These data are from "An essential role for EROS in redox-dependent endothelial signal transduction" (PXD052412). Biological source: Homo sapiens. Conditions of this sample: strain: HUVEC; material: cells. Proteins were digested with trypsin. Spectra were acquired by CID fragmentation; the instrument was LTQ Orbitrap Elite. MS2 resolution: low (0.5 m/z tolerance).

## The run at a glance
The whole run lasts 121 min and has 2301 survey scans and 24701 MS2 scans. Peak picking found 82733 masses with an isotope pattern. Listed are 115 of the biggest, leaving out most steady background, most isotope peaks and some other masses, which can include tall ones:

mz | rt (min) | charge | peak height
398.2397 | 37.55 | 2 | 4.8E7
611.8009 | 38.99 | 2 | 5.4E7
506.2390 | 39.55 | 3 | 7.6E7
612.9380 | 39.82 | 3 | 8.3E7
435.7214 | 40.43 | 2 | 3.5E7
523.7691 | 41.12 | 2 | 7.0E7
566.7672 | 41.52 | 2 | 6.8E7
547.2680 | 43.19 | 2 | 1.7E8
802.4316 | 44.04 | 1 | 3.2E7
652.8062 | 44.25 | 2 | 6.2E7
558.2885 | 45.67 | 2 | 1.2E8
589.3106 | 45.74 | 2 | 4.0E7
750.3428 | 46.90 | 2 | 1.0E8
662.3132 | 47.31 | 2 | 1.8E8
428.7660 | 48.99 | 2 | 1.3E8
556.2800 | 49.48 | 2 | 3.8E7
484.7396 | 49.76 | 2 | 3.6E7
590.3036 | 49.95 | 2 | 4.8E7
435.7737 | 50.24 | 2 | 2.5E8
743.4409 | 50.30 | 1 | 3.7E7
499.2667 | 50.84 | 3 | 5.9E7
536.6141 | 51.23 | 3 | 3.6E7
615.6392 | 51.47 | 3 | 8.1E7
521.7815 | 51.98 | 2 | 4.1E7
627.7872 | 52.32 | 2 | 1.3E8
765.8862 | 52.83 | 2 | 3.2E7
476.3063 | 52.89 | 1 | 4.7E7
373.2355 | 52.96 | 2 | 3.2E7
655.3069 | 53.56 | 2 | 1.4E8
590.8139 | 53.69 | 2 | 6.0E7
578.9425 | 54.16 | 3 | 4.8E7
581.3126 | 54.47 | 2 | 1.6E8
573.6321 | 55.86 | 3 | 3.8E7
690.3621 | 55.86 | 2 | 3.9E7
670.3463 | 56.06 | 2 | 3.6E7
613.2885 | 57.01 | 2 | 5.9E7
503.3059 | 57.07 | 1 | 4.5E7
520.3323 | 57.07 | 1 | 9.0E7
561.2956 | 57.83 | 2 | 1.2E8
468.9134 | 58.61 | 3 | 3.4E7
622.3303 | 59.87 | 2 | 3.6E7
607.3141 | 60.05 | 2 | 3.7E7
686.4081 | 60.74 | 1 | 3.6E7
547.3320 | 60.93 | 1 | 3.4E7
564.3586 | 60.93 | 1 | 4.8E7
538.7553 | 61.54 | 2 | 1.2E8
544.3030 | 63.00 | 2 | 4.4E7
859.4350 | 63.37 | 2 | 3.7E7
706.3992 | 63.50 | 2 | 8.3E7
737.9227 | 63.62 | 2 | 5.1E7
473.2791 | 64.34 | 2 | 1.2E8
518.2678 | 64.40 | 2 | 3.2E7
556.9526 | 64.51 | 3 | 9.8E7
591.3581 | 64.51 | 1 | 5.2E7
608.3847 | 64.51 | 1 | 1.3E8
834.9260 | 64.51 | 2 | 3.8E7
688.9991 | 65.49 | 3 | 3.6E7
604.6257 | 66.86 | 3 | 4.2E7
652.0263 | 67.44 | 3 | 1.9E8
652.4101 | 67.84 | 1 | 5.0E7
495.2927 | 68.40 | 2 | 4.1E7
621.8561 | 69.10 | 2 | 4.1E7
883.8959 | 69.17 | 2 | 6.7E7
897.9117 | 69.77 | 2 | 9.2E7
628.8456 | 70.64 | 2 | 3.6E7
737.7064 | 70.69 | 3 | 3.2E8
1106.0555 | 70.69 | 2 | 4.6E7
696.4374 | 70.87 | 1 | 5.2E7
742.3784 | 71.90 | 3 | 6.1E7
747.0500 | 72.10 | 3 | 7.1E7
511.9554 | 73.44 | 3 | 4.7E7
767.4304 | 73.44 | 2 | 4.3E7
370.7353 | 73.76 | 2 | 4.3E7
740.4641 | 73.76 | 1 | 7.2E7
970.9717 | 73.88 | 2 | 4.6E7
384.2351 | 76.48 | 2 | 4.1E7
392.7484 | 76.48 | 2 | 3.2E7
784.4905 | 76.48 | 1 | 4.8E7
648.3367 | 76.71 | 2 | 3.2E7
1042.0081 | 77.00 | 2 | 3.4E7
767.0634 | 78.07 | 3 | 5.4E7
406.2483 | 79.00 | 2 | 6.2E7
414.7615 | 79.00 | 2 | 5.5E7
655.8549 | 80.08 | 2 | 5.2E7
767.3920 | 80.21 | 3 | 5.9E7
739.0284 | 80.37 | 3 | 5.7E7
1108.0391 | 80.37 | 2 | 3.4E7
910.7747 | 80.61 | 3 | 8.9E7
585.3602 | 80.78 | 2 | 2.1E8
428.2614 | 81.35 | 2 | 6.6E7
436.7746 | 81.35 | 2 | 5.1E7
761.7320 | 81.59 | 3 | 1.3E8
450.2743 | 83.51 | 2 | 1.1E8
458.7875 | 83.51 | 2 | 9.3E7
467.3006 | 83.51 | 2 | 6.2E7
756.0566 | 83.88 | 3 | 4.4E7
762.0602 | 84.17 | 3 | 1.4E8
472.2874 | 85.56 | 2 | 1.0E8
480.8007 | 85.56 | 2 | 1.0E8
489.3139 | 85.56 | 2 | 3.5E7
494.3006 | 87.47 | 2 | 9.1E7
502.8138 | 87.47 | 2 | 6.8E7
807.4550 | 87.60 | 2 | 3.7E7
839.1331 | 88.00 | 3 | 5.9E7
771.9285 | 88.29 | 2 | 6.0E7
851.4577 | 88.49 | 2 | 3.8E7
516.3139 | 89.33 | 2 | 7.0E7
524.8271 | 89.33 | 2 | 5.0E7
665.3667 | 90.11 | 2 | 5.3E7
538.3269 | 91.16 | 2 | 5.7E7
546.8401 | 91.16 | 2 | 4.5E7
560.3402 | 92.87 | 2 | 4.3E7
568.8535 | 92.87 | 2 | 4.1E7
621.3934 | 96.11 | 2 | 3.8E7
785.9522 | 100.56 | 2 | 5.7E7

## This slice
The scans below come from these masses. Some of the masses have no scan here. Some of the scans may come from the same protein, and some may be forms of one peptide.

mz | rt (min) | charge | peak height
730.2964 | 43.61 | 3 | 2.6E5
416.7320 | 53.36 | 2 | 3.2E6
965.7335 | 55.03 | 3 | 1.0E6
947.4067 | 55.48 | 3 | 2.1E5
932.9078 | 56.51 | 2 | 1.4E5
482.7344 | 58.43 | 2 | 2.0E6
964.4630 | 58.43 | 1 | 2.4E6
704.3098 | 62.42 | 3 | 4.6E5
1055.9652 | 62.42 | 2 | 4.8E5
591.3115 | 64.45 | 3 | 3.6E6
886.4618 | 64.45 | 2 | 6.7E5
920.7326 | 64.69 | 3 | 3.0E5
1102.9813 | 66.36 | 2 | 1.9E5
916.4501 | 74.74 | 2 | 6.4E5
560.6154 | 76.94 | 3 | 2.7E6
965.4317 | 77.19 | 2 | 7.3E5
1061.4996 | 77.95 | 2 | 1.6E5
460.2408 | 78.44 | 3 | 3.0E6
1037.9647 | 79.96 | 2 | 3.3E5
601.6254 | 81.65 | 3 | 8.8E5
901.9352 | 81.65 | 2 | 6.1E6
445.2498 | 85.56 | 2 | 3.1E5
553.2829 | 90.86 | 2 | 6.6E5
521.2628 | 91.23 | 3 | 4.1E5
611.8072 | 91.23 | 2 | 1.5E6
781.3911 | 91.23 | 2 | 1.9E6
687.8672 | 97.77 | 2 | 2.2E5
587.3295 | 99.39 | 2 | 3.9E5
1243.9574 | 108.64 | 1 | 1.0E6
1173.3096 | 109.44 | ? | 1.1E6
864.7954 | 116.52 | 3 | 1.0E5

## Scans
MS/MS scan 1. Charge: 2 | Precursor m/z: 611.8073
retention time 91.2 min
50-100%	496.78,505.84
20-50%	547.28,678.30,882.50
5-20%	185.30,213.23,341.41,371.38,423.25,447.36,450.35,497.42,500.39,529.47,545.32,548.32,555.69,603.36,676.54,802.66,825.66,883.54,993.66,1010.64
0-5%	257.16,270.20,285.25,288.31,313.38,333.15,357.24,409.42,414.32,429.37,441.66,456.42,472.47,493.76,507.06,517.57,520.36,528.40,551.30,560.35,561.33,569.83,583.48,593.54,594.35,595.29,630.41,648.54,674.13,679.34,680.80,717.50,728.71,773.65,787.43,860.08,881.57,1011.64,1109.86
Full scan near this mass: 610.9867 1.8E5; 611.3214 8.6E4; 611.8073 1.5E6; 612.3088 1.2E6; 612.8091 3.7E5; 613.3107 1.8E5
Top candidate: LVQGFMPHFF
Est. probability: 99%
Source protein: Plasminogen activator inhibitor 1 (SERPINE1, P05121)
Identified fragments: 450.35 y3, 547.28 y4, 678.30 y5, 882.50 y7, 1010.64 y8, 505.84 y8^2, 213.23 b2, 341.41 b3, 545.32 b5, 676.54 b6, 773.65 b7, 993.66 y8-NH3, 528.40 b5-NH3, 185.30 a2, 548.32 y4 isotope, 679.34 y5 isotope, 883.54 y7 isotope, 1011.64 y8 isotope

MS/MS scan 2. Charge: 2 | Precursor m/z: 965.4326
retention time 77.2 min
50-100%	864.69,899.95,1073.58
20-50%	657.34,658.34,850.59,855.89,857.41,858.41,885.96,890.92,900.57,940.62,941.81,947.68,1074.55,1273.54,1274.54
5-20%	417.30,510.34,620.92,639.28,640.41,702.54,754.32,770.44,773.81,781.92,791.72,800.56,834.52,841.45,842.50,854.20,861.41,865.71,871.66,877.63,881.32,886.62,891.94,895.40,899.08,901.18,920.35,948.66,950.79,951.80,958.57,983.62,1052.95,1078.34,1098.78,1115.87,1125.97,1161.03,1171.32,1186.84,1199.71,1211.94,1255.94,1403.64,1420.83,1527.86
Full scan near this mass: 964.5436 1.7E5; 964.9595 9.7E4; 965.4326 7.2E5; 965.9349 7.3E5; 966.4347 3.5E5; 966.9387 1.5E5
Top candidate: GSIHDFPGFDPNQDAEAL
Est. probability: 90%
Source protein: Annexin A6 (ANXA6, P08133)
Identified fragments: 857.41 y8, 1273.54 y12, 1420.83 y13, 510.34 b5, 657.34 b6, 754.32 b7, 958.57 b9, 1073.58 b10, 1527.86 b14, 864.69 b16^2, 899.95 b17^2, 1403.64 y13-NH3, 639.28 b6-H2O, 640.41 b6-H2O isotope, 1074.55 b10 isotope, 1274.54 y12 isotope

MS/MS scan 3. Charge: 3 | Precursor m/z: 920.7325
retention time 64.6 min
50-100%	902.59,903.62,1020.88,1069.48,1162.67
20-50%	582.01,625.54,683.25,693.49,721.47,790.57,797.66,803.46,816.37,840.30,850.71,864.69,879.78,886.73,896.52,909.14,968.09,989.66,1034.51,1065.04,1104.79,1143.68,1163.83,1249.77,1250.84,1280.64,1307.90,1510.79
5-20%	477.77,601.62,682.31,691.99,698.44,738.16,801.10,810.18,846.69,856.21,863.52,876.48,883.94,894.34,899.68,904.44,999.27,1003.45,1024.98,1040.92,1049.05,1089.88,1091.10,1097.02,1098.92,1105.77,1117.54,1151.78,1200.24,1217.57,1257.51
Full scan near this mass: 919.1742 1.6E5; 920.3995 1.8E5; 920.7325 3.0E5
Top candidate: DVM(ox)SDETNNEETESPSQEFVNITK at M+1
Est. probability: 25%
Other contenders: DVM(ox)SDETN(deam)NEETESPSQEFVNITK (prob. 25%); DVM(ox)SDETNN(deam)EETESPSQEFVNITK (prob. 10%); DVM(ox)SDETNNEETESPSQ(deam)EFVNITK (prob. 5%)
Source protein: Microtubule-associated protein 1B (MAP1B, P46821), if the peptide is right
Identified fragments for the leading candidate: 721.47 y6, 850.71 y7, 1162.67 y10, 582.01 y10^2, 1249.77 y11, 625.54 y11^2, 1098.92 y19^2, 693.49 b6, 1280.64 b11, 1510.79 b13, 682.31 b12-H2O^2, 790.57 b14-H2O^2, 1163.83 y10 isotope

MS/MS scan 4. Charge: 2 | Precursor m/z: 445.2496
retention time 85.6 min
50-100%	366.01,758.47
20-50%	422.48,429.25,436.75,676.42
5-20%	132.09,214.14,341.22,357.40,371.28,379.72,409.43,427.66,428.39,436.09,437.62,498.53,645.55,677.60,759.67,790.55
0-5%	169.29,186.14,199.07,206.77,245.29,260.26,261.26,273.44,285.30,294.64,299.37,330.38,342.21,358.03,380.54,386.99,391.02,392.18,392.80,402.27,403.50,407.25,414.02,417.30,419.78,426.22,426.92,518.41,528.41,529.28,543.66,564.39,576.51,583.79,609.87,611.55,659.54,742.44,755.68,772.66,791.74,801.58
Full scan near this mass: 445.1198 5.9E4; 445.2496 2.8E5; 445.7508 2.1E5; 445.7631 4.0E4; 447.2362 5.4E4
Top candidate: VNFHFIL
Est. probability: 99%
Source protein: Ubiquitin carboxyl-terminal hydrolase isozyme L1 (UCHL1, P09936)
Identified fragments: 132.09 y1, 245.29 y2, 392.18 y3, 529.28 y4, 676.42 y5, 790.55 y6, 214.14 b2, 645.55 b5, 758.47 b6, 379.72 b6^2, 186.14 a2, 436.09 precursor-H2O^2, 677.60 y5 isotope, 759.67 b6 isotope, 791.74 y6 isotope

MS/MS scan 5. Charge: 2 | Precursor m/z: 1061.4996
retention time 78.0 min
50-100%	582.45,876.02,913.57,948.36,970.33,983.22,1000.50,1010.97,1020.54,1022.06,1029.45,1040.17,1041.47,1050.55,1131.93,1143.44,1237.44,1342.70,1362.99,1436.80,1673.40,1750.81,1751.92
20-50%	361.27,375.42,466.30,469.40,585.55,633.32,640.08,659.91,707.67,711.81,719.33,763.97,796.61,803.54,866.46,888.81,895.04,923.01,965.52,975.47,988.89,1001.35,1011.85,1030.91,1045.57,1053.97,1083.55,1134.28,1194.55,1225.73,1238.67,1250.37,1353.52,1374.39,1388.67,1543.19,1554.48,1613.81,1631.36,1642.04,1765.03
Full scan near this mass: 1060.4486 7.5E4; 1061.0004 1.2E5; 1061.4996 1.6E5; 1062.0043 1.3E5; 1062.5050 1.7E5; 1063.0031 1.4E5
Top candidate: none found

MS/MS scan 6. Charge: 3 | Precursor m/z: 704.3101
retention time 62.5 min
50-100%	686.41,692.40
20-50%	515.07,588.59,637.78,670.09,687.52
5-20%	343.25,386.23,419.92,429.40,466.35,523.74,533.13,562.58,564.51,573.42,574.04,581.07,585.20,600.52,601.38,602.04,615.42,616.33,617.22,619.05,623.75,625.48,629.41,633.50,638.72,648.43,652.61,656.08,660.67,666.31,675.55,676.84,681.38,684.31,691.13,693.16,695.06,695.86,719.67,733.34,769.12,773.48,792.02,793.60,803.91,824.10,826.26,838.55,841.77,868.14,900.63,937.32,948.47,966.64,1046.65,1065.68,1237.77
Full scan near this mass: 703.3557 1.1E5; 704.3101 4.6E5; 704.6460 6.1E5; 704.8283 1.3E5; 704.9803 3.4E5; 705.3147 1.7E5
Top candidate: YGSSLEDDVVGDTSGYYQR
Est. probability: 90%
Source protein: Annexin A5 (ANXA5, P08758)
Identified fragments: 466.35 y3, 629.41 y4, 686.41 y5, 773.48 y6, 1046.65 y9, 523.74 y9^2, 573.42 y10^2, 1065.68 b10, 670.09 b13^2, 948.47 b9-H2O, 687.52 y5 isotope

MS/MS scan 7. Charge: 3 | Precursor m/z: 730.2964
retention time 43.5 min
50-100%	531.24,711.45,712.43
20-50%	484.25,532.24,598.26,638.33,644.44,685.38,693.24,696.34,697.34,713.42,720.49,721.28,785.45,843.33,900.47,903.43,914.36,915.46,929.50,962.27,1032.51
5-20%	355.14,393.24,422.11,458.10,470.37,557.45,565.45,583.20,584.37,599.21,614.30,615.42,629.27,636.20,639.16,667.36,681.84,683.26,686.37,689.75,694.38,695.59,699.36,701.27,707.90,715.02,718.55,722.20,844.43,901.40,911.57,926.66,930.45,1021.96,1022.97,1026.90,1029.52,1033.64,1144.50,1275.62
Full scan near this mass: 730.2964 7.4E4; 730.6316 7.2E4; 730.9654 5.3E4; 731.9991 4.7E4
Top candidate: HEAGGEDFAMDEDGDESIHK
Est. probability: 99%
Source protein: RNA-binding protein 8A (RBM8A, Q9Y5S9)
Identified fragments: 484.25 y4, 785.45 y7, 393.24 y7^2, 900.47 y8, 1029.52 y9, 1144.50 y10, 1275.62 y11, 638.33 y11^2, 926.66 y17^2, 962.27 y18^2, 1026.90 y19^2, 696.34 b7, 843.33 b8, 914.36 b9, 1021.96 b19^2, 844.43 b8 isotope, 901.40 y8 isotope, 915.46 b9 isotope

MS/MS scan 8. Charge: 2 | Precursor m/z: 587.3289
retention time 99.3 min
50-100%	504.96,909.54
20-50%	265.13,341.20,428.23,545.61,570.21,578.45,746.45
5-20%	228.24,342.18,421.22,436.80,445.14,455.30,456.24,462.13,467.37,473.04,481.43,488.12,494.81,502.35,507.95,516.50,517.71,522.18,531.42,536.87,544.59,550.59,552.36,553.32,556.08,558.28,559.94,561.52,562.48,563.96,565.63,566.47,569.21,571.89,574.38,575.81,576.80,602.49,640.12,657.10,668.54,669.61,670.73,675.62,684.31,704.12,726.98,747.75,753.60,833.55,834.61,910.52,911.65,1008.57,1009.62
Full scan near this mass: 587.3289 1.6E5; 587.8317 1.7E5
Top candidate: NLISPDLGVVF
Est. probability: 99%
Source protein: Microtubule-associated protein 1B (MAP1B, P46821)
Identified fragments: 265.13 y2, 421.22 y4, 746.45 y7, 833.55 y8, 228.24 b2, 341.20 b3, 428.23 b4, 909.54 b9, 1008.57 b10, 578.45 precursor-H2O^2, 834.61 y8 isotope, 910.52 b9 isotope, 1009.62 b10 isotope

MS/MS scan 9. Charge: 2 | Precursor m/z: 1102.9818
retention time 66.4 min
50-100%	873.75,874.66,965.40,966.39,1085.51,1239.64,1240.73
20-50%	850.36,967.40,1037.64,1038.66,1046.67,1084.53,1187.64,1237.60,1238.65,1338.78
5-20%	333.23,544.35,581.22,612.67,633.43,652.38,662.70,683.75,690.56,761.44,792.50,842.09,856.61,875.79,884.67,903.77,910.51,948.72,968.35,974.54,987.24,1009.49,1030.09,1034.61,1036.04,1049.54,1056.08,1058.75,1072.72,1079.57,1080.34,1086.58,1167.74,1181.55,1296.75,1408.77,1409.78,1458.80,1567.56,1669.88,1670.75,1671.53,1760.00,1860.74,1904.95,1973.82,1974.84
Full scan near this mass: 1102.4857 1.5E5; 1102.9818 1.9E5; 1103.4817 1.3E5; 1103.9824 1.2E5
Top candidate: HYGFQLYQ(deam)SDPSGNYGGWK
Est. probability: 45%
Other contenders: HYGFQ(deam)LYQSDPSGNYGGWK (prob. 40%)
The doubt is over which residue is modified.
Source protein: Proteasome subunit alpha type-4 (PSMA4, P25789)
Identified fragments for the leading candidate: 333.23 y2, 965.40 y9, 1167.74 y11, 1296.75 y12, 1904.95 y17, 1034.61 y18^2, 633.43 b5, 1038.66 b8, 1030.09 b18^2

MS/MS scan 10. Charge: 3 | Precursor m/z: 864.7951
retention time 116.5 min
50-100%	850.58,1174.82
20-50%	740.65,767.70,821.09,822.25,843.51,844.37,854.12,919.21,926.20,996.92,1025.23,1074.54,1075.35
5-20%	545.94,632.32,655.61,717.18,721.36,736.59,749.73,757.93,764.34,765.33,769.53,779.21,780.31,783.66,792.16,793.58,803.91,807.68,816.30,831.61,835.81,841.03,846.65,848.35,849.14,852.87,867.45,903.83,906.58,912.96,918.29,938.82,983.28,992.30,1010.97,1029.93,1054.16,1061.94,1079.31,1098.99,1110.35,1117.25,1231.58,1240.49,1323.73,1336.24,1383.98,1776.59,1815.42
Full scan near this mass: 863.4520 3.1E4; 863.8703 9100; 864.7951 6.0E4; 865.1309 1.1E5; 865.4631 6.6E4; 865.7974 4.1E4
Top candidate: FEAPEALFQPHLINVEGVGVAELL
Est. probability: 75%
Source protein: Actin-related protein 2 (ACTR2, P61160), if the peptide is right
Identified fragments: 780.31 y15^2, 854.12 b15^2, 996.92 b18^2, 1025.23 b19^2, 1110.35 b21^2, 1174.82 b22^2, 1231.58 b23^2, 918.29 y17^2 or b16^2, 1074.54 y20^2 or b20^2

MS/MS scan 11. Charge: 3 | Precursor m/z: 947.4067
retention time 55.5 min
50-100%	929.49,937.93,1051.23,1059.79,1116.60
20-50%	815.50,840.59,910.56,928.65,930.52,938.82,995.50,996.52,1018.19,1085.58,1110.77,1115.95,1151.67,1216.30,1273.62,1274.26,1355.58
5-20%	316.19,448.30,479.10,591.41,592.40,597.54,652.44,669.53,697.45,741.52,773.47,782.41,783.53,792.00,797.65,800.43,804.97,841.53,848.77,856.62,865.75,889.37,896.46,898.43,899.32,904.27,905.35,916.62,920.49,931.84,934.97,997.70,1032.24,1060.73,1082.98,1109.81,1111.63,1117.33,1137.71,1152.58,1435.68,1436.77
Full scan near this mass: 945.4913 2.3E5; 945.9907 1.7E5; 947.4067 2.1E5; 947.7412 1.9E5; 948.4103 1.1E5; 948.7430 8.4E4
Top candidate: MYDEAIQDYETAQEHNENDQQIR
Est. probability: 99%
Source protein: DnaJ homolog subfamily C member 3 (DNAJC3, Q13217)
Identified fragments: 773.47 y6, 741.52 y12^2, 792.00 y13^2, 856.62 y14^2, 937.93 y15^2, 995.50 y16^2, 1059.79 y17^2, 1115.95 y18^2, 1151.67 y19^2, 1216.30 y20^2, 1273.62 y21^2, 1355.58 y22^2

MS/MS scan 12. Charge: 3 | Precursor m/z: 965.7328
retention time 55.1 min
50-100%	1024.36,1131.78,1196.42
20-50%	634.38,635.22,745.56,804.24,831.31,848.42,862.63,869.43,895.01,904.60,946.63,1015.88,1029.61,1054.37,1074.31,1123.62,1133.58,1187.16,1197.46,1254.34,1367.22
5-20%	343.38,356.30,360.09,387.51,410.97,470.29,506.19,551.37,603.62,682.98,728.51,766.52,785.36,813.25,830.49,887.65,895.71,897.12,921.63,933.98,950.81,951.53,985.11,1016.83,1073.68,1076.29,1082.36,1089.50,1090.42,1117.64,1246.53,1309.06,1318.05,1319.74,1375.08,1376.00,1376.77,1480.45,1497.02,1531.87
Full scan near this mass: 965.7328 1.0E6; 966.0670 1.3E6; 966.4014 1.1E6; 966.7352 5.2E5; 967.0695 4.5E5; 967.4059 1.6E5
Top candidate: WTSDMQGDGEEQNKEALQDVEDENQ
Est. probability: 99%
Source protein: 14-3-3 protein epsilon (YWHAE, P62258)
Identified fragments: 634.38 y5, 848.42 y7, 1089.50 y9, 1531.87 y13, 766.52 y13^2, 830.49 y14^2, 895.01 y15^2, 1074.31 y19^2, 682.98 b12^2, 804.24 b14^2, 1024.36 b18^2, 1082.36 b19^2, 1131.78 b20^2, 1196.42 b21^2, 1318.05 b23^2, 1375.08 b24^2, 831.31 y7-NH3, 1187.16 b21-H2O^2, 1309.06 b23-H2O^2, 1015.88 b18-H2O^2 or b18-NH3^2

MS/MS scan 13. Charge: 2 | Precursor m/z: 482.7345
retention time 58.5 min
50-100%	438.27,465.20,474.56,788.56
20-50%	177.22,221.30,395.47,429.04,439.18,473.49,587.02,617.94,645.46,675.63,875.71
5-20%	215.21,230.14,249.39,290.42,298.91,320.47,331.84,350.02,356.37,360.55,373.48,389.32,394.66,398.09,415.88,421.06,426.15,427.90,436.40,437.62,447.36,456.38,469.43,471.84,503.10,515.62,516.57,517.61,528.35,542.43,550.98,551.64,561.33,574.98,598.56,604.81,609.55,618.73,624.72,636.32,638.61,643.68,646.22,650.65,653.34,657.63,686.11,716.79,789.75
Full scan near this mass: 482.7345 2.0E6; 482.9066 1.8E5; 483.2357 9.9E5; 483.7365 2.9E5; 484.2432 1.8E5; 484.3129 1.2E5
Top candidate: TFAPEEISA
Est. probability: 95%
Source protein: Endoplasmic reticulum chaperone BiP (HSPA5, P11021)
Identified fragments: 177.22 y2, 290.42 y3, 645.46 y6, 249.39 b2, 675.63 b6, 788.56 b7, 875.71 b8, 528.35 b5-H2O, 221.30 a2, 389.32 a4, 473.49 precursor-H2O^2, 789.75 b7 isotope

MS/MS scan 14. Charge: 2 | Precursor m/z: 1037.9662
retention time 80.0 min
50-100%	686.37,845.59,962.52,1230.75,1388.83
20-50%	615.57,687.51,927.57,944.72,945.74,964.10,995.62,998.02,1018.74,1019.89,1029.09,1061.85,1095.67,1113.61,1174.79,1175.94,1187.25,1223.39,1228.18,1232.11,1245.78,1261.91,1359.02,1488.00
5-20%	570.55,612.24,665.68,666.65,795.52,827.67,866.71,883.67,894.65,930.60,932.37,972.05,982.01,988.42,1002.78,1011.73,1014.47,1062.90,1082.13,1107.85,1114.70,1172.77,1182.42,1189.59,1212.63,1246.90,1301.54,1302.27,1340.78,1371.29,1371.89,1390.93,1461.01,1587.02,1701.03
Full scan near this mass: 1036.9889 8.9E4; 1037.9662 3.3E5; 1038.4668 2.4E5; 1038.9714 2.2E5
Top candidate: EEDDVVSEDLVQQDVQDL
Est. probability: 99%
Source protein: Annexin A6 (ANXA6, P08133)
Identified fragments: 845.59 y7, 944.72 y8, 1172.77 y10, 1388.83 y12, 1488.00 y13, 1587.02 y14, 1018.74 b9, 1230.75 b11, 1701.03 b15, 1113.61 b10-H2O, 1340.78 b12-H2O, 1029.09 precursor-H2O^2, 945.74 y8 isotope, 1019.89 b9 isotope, 1114.70 b10-H2O isotope

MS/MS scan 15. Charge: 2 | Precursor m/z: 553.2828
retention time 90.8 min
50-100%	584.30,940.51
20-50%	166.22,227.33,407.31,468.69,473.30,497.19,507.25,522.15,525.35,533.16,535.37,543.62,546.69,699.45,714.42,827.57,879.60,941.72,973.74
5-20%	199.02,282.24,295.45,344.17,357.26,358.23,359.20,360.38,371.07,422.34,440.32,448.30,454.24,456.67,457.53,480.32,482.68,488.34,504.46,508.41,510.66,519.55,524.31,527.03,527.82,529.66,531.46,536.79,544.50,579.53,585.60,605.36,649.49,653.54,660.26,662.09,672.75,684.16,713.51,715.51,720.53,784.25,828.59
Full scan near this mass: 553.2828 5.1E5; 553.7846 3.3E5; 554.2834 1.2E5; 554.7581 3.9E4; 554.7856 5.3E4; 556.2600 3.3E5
Top candidate: LIPEMDQIF
Est. probability: 99%
Source protein: Hypoxia up-regulated protein 1 (HYOU1, Q9Y4L1)
Identified fragments: 166.22 y1, 407.31 y3, 522.15 y4, 653.54 y5, 879.60 y7, 227.33 b2, 584.30 b5, 699.45 b6, 827.57 b7, 940.51 b8, 828.59 b7 isotope

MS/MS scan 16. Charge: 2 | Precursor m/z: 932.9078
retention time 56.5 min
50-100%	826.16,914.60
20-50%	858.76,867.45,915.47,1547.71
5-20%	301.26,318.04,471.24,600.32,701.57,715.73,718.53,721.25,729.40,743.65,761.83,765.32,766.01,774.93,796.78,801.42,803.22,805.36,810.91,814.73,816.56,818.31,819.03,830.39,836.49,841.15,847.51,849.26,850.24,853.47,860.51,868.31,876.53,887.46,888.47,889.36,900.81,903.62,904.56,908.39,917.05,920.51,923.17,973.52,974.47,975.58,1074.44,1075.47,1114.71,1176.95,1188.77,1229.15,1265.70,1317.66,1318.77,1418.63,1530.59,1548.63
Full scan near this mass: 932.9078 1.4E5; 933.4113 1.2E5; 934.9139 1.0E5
Top candidate: VNKEEETDENETEWL
Est. probability: 99%
Source protein: Cation-independent mannose-6-phosphate receptor (IGF2R, P11717)
Identified fragments: 318.04 y2, 920.51 y7, 1265.70 y10, 826.16 y13^2, 471.24 b4, 600.32 b5, 729.40 b6, 830.39 b7, 1074.44 b9, 1188.77 b10, 1317.66 b11, 1418.63 b12, 1547.71 b13, 867.45 b14^2, 301.26 y2-NH3, 1530.59 b13-NH3, 1318.77 b11 isotope, 1548.63 b13 isotope

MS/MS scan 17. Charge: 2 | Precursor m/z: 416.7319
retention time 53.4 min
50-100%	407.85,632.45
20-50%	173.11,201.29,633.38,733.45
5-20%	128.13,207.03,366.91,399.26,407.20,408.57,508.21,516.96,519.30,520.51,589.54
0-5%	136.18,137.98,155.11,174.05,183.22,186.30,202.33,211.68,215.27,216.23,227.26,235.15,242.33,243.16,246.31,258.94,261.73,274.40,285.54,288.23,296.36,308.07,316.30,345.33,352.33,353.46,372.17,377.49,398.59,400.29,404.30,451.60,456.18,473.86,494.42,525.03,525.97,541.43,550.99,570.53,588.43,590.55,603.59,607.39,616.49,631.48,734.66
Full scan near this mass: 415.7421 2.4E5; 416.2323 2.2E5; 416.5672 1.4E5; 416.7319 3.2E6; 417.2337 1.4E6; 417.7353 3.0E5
Top candidate: VTLDWAK
Est. probability: 30%
Identified fragments: 404.30 y3, 519.30 y4, 632.45 y5, 733.45 y6, 201.29 b2, 183.22 b2-H2O, 296.36 b3-H2O, 173.11 a2, 407.85 precursor-H2O^2, 633.38 y5 isotope

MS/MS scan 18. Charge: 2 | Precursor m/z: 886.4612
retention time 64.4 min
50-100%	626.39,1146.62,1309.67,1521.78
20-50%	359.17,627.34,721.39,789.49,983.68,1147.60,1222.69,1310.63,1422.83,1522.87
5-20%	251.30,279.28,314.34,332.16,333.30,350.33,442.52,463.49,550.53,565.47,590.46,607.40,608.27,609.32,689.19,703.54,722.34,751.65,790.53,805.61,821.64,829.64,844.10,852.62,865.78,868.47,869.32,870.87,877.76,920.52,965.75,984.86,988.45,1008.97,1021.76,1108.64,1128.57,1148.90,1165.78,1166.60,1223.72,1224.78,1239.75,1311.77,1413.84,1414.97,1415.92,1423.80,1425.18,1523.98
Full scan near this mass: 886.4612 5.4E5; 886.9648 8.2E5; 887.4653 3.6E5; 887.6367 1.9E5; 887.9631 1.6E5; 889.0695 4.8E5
Top candidate: HIVLSGGSTMYPGLPSR
Est. probability: 99%
Source protein: Actin-related protein 2 (ACTR2, P61160)
Identified fragments: 359.17 y3, 626.39 y6, 789.49 y7, 920.52 y8, 1021.76 y9, 1108.64 y10, 1165.78 y11, 1222.69 y12, 1309.67 y13, 1422.83 y14, 1521.78 y15, 251.30 b2, 350.33 b3, 463.49 b4, 550.53 b5, 607.40 b6, 751.65 b8, 852.62 b9, 983.68 b10, 1146.62 b11, 1413.84 b14, 332.16 b3-H2O, 590.46 b6-NH3, 965.75 b10-H2O, 1128.57 b11-H2O, 877.76 precursor-H2O^2, 627.34 y6 isotope, 790.53 y7 isotope, 984.86 b10 isotope, 1147.60 b11 isotope, 1166.60 y11 isotope, 1223.72 y12 isotope, 1310.63 y13 isotope, 1414.97 b14 isotope, 1423.80 y14 isotope, 1522.87 y15 isotope

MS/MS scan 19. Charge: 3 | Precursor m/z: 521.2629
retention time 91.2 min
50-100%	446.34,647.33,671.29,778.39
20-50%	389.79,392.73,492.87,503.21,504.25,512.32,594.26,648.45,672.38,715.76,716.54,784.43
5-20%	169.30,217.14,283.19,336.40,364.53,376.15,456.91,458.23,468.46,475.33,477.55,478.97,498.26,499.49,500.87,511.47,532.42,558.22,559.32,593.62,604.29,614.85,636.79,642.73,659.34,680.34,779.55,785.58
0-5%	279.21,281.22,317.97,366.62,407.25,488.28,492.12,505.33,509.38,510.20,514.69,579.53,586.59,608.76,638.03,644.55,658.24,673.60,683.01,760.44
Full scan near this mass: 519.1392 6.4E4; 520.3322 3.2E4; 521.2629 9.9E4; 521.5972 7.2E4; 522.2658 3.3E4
Top candidate: MAPEEIIMDRPFL
Est. probability: 99%
Source protein: Plasminogen activator inhibitor 1 (SERPINE1, P05121)
Identified fragments: 279.21 y2, 376.15 y3, 532.42 y4, 647.33 y5, 778.39 y6, 389.79 y6^2, 446.34 y7^2, 503.21 y8^2, 680.34 y11^2, 558.22 b5, 671.29 b6, 784.43 b7, 392.73 b7^2, 458.23 b8^2, 594.26 b10^2, 642.73 b11^2, 715.76 b12^2 or y12^2, 648.45 y5 isotope, 672.38 b6 isotope, 779.55 y6 isotope, 785.58 b7 isotope

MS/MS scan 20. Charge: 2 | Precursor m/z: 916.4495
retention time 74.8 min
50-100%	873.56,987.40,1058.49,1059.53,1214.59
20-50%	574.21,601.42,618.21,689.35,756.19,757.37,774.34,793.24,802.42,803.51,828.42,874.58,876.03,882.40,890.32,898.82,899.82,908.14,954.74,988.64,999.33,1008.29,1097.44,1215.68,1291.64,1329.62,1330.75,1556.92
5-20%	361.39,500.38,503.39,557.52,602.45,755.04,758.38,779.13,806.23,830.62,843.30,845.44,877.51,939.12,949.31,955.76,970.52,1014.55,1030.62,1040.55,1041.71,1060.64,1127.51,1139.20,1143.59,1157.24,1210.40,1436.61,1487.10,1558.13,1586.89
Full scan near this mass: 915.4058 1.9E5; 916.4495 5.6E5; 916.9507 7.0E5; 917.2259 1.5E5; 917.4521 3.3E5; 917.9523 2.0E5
Top candidate: FQNLDGVANALDNVDAR
Est. probability: 99%
Source protein: Ubiquitin-like modifier-activating enzyme 1 (UBA1, P22314)
Identified fragments: 361.39 y3, 574.21 y5, 689.35 y6, 802.42 y7, 873.56 y8, 987.40 y9, 1058.49 y10, 1214.59 y12, 1329.62 y13, 1556.92 y15, 779.13 y15^2, 503.39 b4, 618.21 b5, 774.34 b7, 845.44 b8, 1030.62 b10, 1143.59 b11, 1586.89 b15, 970.52 y9-NH3, 1040.55 y10-H2O, 601.42 b5-NH3, 757.37 b7-NH3, 828.42 b8-NH3, 758.38 b7-NH3 isotope, 874.58 y8 isotope, 1041.71 y10-H2O isotope, 1059.53 y10 isotope, 1215.68 y12 isotope

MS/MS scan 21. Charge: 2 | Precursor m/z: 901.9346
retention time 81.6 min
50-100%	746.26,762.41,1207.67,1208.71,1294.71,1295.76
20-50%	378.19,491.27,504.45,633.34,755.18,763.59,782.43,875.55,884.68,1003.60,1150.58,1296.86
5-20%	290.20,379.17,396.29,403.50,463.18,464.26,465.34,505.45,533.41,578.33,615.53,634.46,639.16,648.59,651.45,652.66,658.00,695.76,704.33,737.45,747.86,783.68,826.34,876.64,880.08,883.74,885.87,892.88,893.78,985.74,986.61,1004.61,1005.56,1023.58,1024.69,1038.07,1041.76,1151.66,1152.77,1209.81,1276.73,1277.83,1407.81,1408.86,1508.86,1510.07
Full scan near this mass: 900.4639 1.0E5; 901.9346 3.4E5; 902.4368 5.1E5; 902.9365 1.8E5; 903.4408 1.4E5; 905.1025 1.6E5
Top candidate: YMTISGFQIEETIDR
Est. probability: 99%
Source protein: Annexin A5 (ANXA5, P08758)
Identified fragments: 290.20 y2, 403.50 y3, 504.45 y4, 633.34 y5, 762.41 y6, 875.55 y7, 1003.60 y8, 1150.58 y9, 1207.67 y10, 1294.71 y11, 1407.81 y12, 1508.86 y13, 755.18 y13^2, 396.29 b3, 1041.76 b9, 986.61 y8-NH3, 1276.73 y11-H2O, 378.19 b3-H2O, 491.27 b4-H2O, 578.33 b5-H2O, 782.43 b7-H2O, 1023.58 b9-H2O, 892.88 precursor-H2O^2, 379.17 b3-H2O isotope, 505.45 y4 isotope, 634.46 y5 isotope, 763.59 y6 isotope, 876.64 y7 isotope, 1004.61 y8 isotope, 1151.66 y9 isotope, 1208.71 y10 isotope, 1277.83 y11-H2O isotope, 1295.76 y11 isotope, 1408.86 y12 isotope

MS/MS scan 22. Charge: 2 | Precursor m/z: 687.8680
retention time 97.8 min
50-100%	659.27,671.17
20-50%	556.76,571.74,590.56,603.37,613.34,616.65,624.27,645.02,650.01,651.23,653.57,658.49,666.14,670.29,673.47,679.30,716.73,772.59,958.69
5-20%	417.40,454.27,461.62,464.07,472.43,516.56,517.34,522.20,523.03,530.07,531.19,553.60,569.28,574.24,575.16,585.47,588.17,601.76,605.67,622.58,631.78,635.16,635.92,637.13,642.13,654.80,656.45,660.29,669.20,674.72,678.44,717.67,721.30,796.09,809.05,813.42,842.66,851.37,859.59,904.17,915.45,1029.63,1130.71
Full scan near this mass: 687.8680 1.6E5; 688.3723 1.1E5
Top candidate: GFDPNQLSVATLL
Est. probability: 99%
Source protein: Alkyldihydroxyacetonephosphate synthase, peroxisomal (AGPS, O00116)
Identified fragments: 516.56 y5, 603.37 y6, 716.73 y7, 659.27 b6, 772.59 b7, 859.59 b8, 1029.63 b10, 1130.71 b11, 417.40 y4 or b4, 958.69 y9 or b9, 679.30 precursor-H2O^2, 660.29 b6 isotope

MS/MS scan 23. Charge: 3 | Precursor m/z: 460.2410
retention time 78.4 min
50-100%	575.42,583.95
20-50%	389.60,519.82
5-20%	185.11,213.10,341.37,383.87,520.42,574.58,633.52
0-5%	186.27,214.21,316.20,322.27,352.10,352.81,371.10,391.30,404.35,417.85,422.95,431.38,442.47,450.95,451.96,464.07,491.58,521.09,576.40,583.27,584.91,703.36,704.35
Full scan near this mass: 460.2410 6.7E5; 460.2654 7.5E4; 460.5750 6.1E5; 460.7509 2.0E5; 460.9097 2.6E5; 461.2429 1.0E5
Compared with scan 1, this peptide measures about 156.10 Da heavier. Recurring here: scan 1's b2 and b3. Shifted by that mass, divided by the ion's charge: scan 1's y4 to 703.36 (y5 here), y8^2 to 583.95 (y9^2 here).
Top candidate: LVQGFMPHFFR
Est. probability: 99%
Source protein: Plasminogen activator inhibitor 1 (SERPINE1, P05121)
Identified fragments: 703.36 y5, 352.10 y5^2, 417.85 y6^2, 519.82 y8^2, 583.95 y9^2, 389.60 y9^3, 633.52 y10^2, 213.10 b2, 341.37 b3, 185.11 a2, 704.35 y5 isotope

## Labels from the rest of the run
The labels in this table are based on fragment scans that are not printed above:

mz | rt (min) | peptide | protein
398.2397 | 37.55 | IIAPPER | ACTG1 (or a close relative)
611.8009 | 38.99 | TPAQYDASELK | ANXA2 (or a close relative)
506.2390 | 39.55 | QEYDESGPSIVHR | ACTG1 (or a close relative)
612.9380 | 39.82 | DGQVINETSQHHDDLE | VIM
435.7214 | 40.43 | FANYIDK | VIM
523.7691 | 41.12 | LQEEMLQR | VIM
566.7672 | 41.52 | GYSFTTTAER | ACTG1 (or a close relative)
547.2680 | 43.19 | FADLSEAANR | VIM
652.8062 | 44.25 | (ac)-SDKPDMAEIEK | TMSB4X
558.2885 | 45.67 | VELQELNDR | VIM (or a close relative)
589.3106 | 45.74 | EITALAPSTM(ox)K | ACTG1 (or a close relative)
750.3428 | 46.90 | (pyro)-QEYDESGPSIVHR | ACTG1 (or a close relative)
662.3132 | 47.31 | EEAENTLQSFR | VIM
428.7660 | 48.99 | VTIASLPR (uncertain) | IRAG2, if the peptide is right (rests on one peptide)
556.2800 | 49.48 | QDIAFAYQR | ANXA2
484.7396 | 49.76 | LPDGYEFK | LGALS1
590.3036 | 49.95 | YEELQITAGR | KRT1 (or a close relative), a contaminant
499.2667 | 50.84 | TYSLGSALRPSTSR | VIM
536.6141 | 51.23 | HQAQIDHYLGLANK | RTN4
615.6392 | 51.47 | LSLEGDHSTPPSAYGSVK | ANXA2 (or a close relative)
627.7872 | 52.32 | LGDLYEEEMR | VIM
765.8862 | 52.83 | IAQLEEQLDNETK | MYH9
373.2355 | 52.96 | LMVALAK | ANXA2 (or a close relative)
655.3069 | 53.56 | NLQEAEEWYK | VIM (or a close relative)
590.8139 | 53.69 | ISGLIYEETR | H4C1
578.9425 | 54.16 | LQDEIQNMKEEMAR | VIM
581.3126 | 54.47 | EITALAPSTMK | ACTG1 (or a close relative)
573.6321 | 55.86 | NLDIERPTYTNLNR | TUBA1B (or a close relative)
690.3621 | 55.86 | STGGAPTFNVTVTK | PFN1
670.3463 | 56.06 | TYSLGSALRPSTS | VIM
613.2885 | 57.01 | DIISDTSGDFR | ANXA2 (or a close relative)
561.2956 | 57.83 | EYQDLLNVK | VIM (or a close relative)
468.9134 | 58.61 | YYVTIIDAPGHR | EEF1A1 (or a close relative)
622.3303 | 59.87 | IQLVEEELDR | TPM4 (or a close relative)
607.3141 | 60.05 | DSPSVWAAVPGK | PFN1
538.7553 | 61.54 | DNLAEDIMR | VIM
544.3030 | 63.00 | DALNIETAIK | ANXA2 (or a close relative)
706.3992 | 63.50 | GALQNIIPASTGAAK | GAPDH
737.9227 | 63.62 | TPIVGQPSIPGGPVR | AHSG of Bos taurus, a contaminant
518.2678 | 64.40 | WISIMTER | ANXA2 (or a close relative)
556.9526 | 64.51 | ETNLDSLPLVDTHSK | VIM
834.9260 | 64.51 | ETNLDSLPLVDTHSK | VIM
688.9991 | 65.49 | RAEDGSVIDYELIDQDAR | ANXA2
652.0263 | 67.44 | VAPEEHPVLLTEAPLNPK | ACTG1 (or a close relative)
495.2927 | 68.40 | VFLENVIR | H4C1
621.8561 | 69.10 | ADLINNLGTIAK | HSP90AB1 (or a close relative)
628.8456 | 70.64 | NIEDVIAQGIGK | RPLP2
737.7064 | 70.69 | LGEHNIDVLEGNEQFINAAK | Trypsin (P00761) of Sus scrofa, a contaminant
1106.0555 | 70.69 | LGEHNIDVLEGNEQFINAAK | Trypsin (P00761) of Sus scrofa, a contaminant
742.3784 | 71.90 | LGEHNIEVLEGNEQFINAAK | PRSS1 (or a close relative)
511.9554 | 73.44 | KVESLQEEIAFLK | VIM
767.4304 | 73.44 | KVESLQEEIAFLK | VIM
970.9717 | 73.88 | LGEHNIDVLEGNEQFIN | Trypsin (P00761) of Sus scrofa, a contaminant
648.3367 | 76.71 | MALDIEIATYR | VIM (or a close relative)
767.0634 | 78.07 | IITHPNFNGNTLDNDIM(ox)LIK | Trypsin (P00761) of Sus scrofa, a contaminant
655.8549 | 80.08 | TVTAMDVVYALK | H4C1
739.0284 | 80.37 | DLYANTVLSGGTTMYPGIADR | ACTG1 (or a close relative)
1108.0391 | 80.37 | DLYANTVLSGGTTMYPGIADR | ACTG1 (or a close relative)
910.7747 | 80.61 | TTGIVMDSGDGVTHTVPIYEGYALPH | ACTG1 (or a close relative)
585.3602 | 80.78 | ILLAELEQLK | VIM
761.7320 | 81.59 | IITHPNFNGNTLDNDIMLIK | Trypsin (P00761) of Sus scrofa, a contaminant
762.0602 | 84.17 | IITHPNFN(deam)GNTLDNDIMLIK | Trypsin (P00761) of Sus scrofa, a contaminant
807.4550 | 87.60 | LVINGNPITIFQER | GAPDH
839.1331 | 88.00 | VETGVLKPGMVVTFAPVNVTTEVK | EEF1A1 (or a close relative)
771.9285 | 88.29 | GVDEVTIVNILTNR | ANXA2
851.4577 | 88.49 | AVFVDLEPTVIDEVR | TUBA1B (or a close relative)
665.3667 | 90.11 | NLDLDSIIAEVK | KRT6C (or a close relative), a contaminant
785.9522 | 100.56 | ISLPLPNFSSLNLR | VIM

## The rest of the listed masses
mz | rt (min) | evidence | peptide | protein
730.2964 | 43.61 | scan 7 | HEAGGEDFAMDEDGDESIHK | RBM8A
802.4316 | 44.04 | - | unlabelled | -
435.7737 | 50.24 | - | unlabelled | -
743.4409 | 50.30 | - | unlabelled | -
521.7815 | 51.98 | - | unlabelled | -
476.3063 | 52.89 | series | probably a PEG-type polymer or detergent, in a series 44.026 Da apart in neutral mass | -
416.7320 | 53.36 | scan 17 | VTLDWAK (only a guess) | -
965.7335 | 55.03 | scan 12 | WTSDMQGDGEEQNKEALQDVEDENQ | YWHAE
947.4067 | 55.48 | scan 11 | MYDEAIQDYETAQEHNENDQQIR | DNAJC3
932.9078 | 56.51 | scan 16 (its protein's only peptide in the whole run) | VNKEEETDENETEWL | IGF2R (rests on one peptide)
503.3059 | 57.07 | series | probably a PEG-type polymer or detergent, in a series 44.026 Da apart in neutral mass | -
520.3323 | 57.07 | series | probably a PEG-type polymer or detergent, in a series 44.026 Da apart in neutral mass | -
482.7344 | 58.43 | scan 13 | TFAPEEISA | HSPA5
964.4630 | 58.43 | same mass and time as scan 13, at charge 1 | TFAPEEISA | HSPA5
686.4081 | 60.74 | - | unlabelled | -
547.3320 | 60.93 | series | probably a PEG-type polymer or detergent, in a series 44.026 Da apart in neutral mass | -
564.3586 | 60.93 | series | probably a PEG-type polymer or detergent, in a series 44.026 Da apart in neutral mass | -
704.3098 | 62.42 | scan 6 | YGSSLEDDVVGDTSGYYQR | ANXA5
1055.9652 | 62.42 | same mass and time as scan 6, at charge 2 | YGSSLEDDVVGDTSGYYQR | ANXA5
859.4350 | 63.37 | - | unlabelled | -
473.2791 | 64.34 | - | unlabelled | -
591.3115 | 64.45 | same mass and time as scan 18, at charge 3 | HIVLSGGSTMYPGLPSR | ACTR2
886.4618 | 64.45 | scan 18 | HIVLSGGSTMYPGLPSR | ACTR2
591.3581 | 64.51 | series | probably a PEG-type polymer or detergent, in a series 44.026 Da apart in neutral mass | -
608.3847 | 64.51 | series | probably a PEG-type polymer or detergent, in a series 44.026 Da apart in neutral mass | -
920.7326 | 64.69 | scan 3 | DVM(ox)SDETNNEETESPSQEFVNITK at M+1 (only a guess) | MAP1B, if the peptide is right
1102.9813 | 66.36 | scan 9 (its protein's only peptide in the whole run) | HYGFQLYQ(deam)SDPSGNYGGWK (site uncertain) | PSMA4 (rests on one peptide)
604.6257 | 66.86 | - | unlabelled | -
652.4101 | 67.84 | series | probably a PEG-type polymer or detergent, in a series 44.026 Da apart in neutral mass | -
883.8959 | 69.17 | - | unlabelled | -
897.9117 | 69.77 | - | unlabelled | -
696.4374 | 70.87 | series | probably a PEG-type polymer or detergent, in a series 44.026 Da apart in neutral mass | -
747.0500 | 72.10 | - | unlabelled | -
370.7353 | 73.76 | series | probably a PEG-type polymer or detergent, in a series 44.026 Da apart in neutral mass | -
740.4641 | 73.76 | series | probably a PEG-type polymer or detergent, in a series 44.026 Da apart in neutral mass | -
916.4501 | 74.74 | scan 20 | FQNLDGVANALDNVDAR | UBA1
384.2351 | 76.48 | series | probably a PEG-type polymer or detergent, in a series 44.026 Da apart in neutral mass | -
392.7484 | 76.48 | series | probably a PEG-type polymer or detergent, in a series 44.026 Da apart in neutral mass | -
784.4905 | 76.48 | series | probably a PEG-type polymer or detergent, in a series 44.026 Da apart in neutral mass | -
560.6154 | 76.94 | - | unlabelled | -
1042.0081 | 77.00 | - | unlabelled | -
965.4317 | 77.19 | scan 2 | GSIHDFPGFDPNQDAEAL | ANXA6
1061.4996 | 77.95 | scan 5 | unlabelled | -
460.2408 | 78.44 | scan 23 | LVQGFMPHFFR | SERPINE1
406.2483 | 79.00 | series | probably a PEG-type polymer or detergent, in a series 44.026 Da apart in neutral mass | -
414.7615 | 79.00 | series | probably a PEG-type polymer or detergent, in a series 44.026 Da apart in neutral mass | -
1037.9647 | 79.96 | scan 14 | EEDDVVSEDLVQQDVQDL | ANXA6
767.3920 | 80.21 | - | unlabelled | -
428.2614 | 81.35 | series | probably a PEG-type polymer or detergent, in a series 44.026 Da apart in neutral mass | -
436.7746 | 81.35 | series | probably a PEG-type polymer or detergent, in a series 44.026 Da apart in neutral mass | -
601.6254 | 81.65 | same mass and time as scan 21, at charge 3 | YMTISGFQIEETIDR | ANXA5
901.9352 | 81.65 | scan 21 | YMTISGFQIEETIDR | ANXA5
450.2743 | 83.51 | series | probably a PEG-type polymer or detergent, in a series 44.026 Da apart in neutral mass | -
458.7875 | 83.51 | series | probably a PEG-type polymer or detergent, in a series 44.026 Da apart in neutral mass | -
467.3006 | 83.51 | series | probably a PEG-type polymer or detergent, in a series 44.026 Da apart in neutral mass | -
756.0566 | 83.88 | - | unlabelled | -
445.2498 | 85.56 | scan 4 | VNFHFIL | UCHL1
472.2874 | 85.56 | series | probably a PEG-type polymer or detergent, in a series 44.026 Da apart in neutral mass | -
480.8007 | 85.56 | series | probably a PEG-type polymer or detergent, in a series 44.026 Da apart in neutral mass | -
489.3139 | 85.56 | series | probably a PEG-type polymer or detergent, in a series 44.026 Da apart in neutral mass | -
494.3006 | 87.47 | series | probably a PEG-type polymer or detergent, in a series 44.026 Da apart in neutral mass | -
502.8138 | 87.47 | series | probably a PEG-type polymer or detergent, in a series 44.026 Da apart in neutral mass | -
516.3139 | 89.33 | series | probably a PEG-type polymer or detergent, in a series 44.026 Da apart in neutral mass | -
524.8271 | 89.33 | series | probably a PEG-type polymer or detergent, in a series 44.026 Da apart in neutral mass | -
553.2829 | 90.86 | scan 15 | LIPEMDQIF | HYOU1
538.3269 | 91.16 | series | probably a PEG-type polymer or detergent, in a series 44.026 Da apart in neutral mass | -
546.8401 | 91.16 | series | probably a PEG-type polymer or detergent, in a series 44.026 Da apart in neutral mass | -
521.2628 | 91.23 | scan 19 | MAPEEIIMDRPFL | SERPINE1
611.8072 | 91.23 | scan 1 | LVQGFMPHFF | SERPINE1
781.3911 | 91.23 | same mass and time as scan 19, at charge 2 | MAPEEIIMDRPFL | SERPINE1
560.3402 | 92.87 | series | probably a PEG-type polymer or detergent, in a series 44.026 Da apart in neutral mass | -
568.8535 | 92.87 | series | probably a PEG-type polymer or detergent, in a series 44.026 Da apart in neutral mass | -
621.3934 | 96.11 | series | probably a PEG-type polymer or detergent, in a series 44.026 Da apart in neutral mass | -
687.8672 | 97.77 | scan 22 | GFDPNQLSVATLL | AGPS
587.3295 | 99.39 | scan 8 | NLISPDLGVVF | MAP1B
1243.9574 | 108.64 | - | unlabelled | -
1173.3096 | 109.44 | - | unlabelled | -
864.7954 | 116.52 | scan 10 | FEAPEALFQPHLINVEGVGVAELL (uncertain) | ACTR2, if the peptide is right

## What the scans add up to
- Scans 1, 19 and 23: 3 peptides of Plasminogen activator inhibitor 1 (SERPINE1, P05121). These scans cover residues 128-138 and 370-382 of its 402 residues.
- Scans 2 and 14: 2 peptides of Annexin A6 (ANXA6, P08133). These scans cover residues 12-29 and 167-184 of its 673 residues.
- Scans 6 and 21: 2 peptides of Annexin A5 (ANXA5, P08758). These scans cover residues 133-151 and 213-227 of its 320 residues.